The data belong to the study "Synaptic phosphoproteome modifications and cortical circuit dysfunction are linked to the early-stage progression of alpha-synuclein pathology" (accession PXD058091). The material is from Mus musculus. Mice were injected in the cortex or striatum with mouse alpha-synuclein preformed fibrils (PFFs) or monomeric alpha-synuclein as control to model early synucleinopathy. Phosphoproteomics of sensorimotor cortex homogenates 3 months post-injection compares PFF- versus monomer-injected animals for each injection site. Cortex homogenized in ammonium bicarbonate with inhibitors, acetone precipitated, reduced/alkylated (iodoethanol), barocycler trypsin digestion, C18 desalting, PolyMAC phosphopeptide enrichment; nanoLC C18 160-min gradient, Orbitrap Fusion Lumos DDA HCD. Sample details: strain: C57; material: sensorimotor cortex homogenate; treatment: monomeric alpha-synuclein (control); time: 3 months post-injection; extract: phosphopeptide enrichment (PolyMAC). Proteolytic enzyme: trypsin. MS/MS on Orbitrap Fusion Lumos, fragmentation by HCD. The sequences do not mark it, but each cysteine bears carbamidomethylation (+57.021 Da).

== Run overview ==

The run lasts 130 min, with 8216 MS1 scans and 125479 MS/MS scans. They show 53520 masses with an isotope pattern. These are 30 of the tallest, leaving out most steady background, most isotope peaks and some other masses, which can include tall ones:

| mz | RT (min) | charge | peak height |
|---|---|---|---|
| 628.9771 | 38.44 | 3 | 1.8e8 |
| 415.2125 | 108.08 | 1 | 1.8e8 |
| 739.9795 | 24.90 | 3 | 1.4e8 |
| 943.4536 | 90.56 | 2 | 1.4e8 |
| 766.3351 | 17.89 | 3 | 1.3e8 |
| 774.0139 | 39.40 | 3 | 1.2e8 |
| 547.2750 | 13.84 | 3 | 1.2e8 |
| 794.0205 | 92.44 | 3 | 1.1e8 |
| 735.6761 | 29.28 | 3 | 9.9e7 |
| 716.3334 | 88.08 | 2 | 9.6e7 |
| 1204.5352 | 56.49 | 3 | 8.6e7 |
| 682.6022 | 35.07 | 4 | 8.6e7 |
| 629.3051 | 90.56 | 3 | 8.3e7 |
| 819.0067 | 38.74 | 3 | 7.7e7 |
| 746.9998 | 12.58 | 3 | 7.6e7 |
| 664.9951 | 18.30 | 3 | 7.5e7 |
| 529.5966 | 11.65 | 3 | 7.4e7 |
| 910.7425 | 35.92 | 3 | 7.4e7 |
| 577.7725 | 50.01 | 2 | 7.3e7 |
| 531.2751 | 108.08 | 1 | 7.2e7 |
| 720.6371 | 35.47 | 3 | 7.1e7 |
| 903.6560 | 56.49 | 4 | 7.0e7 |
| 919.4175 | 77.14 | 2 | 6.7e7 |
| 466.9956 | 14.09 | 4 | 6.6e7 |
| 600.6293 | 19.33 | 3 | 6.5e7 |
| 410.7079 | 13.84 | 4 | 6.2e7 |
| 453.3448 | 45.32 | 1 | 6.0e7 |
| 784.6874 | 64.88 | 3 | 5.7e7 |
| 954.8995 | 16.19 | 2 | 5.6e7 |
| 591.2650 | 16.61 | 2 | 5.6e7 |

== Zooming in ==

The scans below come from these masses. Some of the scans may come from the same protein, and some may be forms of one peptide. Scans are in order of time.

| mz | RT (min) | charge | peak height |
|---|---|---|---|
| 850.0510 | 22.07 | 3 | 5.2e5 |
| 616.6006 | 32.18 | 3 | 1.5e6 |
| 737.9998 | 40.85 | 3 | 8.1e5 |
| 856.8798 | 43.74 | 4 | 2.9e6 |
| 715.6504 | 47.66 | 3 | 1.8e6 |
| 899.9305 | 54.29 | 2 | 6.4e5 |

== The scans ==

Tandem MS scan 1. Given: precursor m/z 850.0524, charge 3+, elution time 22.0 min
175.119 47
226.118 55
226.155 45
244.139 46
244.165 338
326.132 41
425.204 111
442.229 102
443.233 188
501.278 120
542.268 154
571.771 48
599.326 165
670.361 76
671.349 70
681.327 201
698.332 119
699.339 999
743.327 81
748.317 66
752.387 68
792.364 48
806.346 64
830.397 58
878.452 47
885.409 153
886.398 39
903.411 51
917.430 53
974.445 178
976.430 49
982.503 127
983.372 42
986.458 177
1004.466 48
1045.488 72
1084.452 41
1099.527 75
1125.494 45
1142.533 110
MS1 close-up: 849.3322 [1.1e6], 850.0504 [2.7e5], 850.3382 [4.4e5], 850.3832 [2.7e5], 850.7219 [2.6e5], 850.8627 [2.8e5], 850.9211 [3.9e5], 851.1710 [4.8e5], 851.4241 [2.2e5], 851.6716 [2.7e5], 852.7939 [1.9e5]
Annotated peaks: [(175.119, "y1"), (599.326, "y7"), (670.361, "y8"), (830.397, "y9"), (917.430, "y10"), (974.445, "y11"), (1045.488, "y12"), (1142.533, "y13"), (571.771, "y13++"), (244.139, "b2"), (976.430, "b10"), (1125.494, "y13-NH3"), (542.268, "b6-H3PO4"), (878.452, "b10-H3PO4"), (743.327, "b17-H2O++"), (226.118, "internal GPA")]
Shortlist:
- RSTAGS[Phospho]PPAAAGSGTGPAGSCAPAAGAGR (75%)
- RST[Phospho]AGSPPAAAGSGTGPAGSCAPAAGAGR (10%)
- RS[Phospho]TAGSPPAAAGSGTGPAGSCAPAAGAGR (5%)
Protein: Glucocorticoid-induced transcript 1 protein (Glcci1, Q8K3I9)

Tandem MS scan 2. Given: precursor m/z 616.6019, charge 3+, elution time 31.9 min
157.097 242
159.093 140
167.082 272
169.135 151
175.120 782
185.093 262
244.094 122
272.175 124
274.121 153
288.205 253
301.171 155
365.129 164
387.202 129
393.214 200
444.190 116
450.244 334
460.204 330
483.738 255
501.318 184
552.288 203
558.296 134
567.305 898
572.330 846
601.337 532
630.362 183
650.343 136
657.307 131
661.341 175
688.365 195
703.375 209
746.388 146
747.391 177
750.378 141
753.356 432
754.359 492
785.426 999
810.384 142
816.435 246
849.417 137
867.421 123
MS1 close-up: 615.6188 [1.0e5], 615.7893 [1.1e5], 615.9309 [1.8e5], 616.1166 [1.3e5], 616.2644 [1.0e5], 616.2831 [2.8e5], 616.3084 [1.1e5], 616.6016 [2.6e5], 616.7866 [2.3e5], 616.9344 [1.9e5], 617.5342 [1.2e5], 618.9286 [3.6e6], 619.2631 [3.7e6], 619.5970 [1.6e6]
Annotated peaks: [(175.120, "y1"), (601.337, "y5"), (301.171, "y5++"), (688.365, "y6"), (785.426, "y7"), (393.214, "y7++")]
Shortlist:
- TS[Phospho]SKESS[Phospho]PVPSPTLDR (25%)
- TSSKES[Phospho]S[Phospho]PVPSPTLDR (20%)
- TSS[Phospho]KESS[Phospho]PVPSPTLDR (15%)
- T[Phospho]SSKESS[Phospho]PVPSPTLDR (10%)
- something else (30%)
Protein: Spectrin beta chain, non-erythrocytic 1 (Sptbn1, Q62261), if the peptide is right

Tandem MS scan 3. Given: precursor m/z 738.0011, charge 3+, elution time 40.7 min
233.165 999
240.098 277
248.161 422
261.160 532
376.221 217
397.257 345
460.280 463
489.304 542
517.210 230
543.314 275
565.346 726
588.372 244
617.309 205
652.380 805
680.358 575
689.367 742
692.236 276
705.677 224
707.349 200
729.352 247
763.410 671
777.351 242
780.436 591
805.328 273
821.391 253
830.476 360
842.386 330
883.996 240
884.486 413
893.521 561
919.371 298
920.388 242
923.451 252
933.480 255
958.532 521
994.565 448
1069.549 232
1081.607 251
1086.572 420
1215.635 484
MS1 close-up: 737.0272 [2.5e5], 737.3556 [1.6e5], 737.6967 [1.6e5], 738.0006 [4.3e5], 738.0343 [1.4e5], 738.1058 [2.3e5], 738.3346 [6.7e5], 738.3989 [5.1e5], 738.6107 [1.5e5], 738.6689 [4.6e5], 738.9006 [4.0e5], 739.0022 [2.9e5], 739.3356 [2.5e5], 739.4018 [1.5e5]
Annotated peaks: [(397.257, "y3"), (565.346, "y5"), (652.380, "y6"), (780.436, "y7"), (893.521, "y8"), (994.565, "y9"), (1081.607, "y10"), (763.410, "y7-NH3"), (692.236, "b6-H3PO4"), (805.328, "b7-H3PO4"), (919.371, "b8-H3PO4"), (517.210, "b9-H3PO4++")]
Shortlist:
- SRPS[Phospho]S[Phospho]DLNNSTLQSPAHLK (40%)
- S[Phospho]RPSS[Phospho]DLNNSTLQSPAHLK (40%)
- S[Phospho]RPS[Phospho]SDLNNSTLQSPAHLK (20%)
Protein: Serine/threonine-protein kinase MARK1 (Mark1, Q8VHJ5)
Looks chimeric with: FLEQQNQVLQTK, 2+, precursor 738.40. Ions: y2 248.161, b2 261.160, y3 376.221, y4 489.304, y5 588.372, y7 830.476, y8 958.532, y10 1215.635

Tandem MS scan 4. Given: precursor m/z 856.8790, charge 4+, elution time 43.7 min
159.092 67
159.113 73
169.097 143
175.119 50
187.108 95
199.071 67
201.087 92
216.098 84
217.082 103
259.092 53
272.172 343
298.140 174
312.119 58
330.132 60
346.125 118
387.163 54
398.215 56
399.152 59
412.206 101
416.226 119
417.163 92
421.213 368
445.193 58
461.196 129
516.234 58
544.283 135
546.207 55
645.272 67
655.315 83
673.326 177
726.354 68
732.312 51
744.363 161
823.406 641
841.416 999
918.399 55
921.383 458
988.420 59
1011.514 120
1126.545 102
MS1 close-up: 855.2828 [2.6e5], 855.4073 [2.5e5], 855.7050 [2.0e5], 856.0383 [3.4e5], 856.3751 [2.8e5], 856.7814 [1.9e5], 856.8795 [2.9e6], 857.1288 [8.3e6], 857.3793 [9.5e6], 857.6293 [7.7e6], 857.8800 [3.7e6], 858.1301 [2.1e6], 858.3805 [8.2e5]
Annotated peaks: [(175.119, "y1"), (272.172, "y2"), (416.226, "y4"), (544.283, "y5"), (673.326, "y6"), (744.363, "y7"), (841.416, "y8"), (421.213, "y8++"), (1011.514, "y10"), (187.108, "b2"), (445.193, "b4"), (516.234, "b5"), (645.272, "b6"), (988.420, "b9"), (398.215, "y4-H2O"), (655.315, "y6-H2O"), (726.354, "y7-H2O"), (823.406, "y8-H2O"), (412.206, "y8-H2O++"), (169.097, "b2-H2O"), (298.140, "b3-H2O"), (159.113, "a2"), (199.071, "internal SE-H2O"), (201.087, "internal EA"), (216.098, "internal SQ"), (217.082, "internal SE"), (259.092, "internal EE"), (312.119, "internal EEA-H2O"), (330.132, "internal EEA"), (346.125, "internal SEE"), (417.163, "internal SEEA"), (159.092, "immonium W")]
Shortlist:
- VSEEAESQQWDTSKGDQVS[Phospho]QNGLPAEQGSPR (35%)
- VSEEAESQQWDTS[Phospho]KGDQVSQNGLPAEQGSPR (30%)
- VSEEAESQQWDT[Phospho]SKGDQVSQNGLPAEQGSPR (15%)
- something else (20%)
Protein: Spectrin beta chain, non-erythrocytic 1 (Sptbn1, Q62261)

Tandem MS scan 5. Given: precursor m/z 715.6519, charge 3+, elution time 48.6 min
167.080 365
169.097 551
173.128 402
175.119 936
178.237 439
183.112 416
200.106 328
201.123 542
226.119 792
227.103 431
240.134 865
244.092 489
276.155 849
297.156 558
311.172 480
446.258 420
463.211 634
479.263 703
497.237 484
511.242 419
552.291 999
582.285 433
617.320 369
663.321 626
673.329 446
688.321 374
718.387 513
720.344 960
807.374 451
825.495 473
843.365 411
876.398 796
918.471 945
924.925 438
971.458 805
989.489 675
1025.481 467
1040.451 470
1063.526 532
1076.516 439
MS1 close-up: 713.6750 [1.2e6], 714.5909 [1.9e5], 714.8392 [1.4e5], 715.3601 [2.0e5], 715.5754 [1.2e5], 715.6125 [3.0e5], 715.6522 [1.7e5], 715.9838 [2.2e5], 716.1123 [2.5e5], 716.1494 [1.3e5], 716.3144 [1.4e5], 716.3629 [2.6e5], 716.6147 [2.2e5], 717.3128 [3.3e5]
Annotated peaks: [(175.119, "y1"), (463.211, "y3"), (663.321, "y5"), (720.344, "y6"), (807.374, "y7"), (971.458, "b9"), (876.398, "y8-H3PO4"), (989.489, "y9-H3PO4"), (1076.516, "y10-H3PO4"), (582.285, "b5-NH3"), (1040.451, "b10-H2O"), (244.092, "internal EGG")]
Shortlist:
- KPPEFEGGESLS[Phospho]SGSLCQR (85%)
- something else (15%)
Protein: Serine/threonine-protein kinase MARK1 (Mark1, Q8VHJ5)
Looks chimeric with: APAPAAPAAAEPQAEAPAAAASSEQSVAVKE, 4+, precursor 715.36. Ions: b2 169.097, b3 240.134, y2 276.155, y4 446.258, b6 479.263, b9 718.387, b11 918.471, y10 1063.526

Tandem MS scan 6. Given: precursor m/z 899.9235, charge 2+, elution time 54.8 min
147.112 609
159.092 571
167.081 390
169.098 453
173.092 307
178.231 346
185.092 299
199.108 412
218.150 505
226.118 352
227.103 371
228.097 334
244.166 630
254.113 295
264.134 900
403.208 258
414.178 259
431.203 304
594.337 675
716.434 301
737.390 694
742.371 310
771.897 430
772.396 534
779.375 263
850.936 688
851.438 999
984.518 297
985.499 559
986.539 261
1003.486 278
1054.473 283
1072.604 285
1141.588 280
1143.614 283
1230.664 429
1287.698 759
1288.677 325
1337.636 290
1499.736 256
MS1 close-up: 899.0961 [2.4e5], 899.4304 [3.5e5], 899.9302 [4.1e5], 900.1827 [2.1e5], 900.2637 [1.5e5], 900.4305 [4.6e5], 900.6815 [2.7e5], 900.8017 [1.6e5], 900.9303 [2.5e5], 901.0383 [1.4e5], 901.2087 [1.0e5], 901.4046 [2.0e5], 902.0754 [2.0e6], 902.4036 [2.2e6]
Annotated peaks: [(147.112, "y1"), (218.150, "y2"), (716.434, "y6"), (1072.604, "y9"), (1143.614, "y10"), (1230.664, "y11"), (1287.698, "y12"), (737.390, "y13++"), (771.897, "y14-H3PO4++"), (228.097, "b3-H3PO4"), (414.178, "b4-H3PO4"), (742.371, "b14-H3PO4++"), (850.936, "parent-H3PO4++"), (159.092, "immonium W"), (772.396, "y14-H3PO4++ isotope"), (851.438, "parent-H3PO4++ isotope")]
Shortlist:
- SAS[Phospho]WGSADQLKEQIAK (80%)
- S[Phospho]ASWGSADQLKEQIAK (20%)
Protein: a variant or close relative of Glucocorticoid-induced transcript 1 protein (Glcci1, Q8K3I9)

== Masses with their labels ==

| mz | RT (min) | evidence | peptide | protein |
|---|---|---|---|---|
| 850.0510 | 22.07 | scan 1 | RSTAGS[Phospho]PPAAAGSGTGPAGSCAPAAGAGR (site uncertain) | Glcci1 |
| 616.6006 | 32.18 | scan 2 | TS[Phospho]SKESS[Phospho]PVPSPTLDR (only a guess) | Sptbn1, if the peptide is right |
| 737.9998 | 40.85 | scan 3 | SRPS[Phospho]S[Phospho]DLNNSTLQSPAHLK (site uncertain) | Mark1 |
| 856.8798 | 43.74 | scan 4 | VSEEAESQQWDTSKGDQVS[Phospho]QNGLPAEQGSPR (site uncertain) | Sptbn1 |
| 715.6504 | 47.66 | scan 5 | KPPEFEGGESLS[Phospho]SGSLCQR | Mark1 |
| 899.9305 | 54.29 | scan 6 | SAS[Phospho]WGSADQLKEQIAK (site uncertain) | a variant or close relative of Glcci1 |

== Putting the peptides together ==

- Scans 1 and 6: 2 peptides of Glucocorticoid-induced transcript 1 protein (Glcci1, Q8K3I9) or of its close relatives.
- Scans 3 and 5: 2 peptides of Serine/threonine-protein kinase MARK1 (Mark1, Q8VHJ5). These scans cover residues 371-408 of its 795 residues.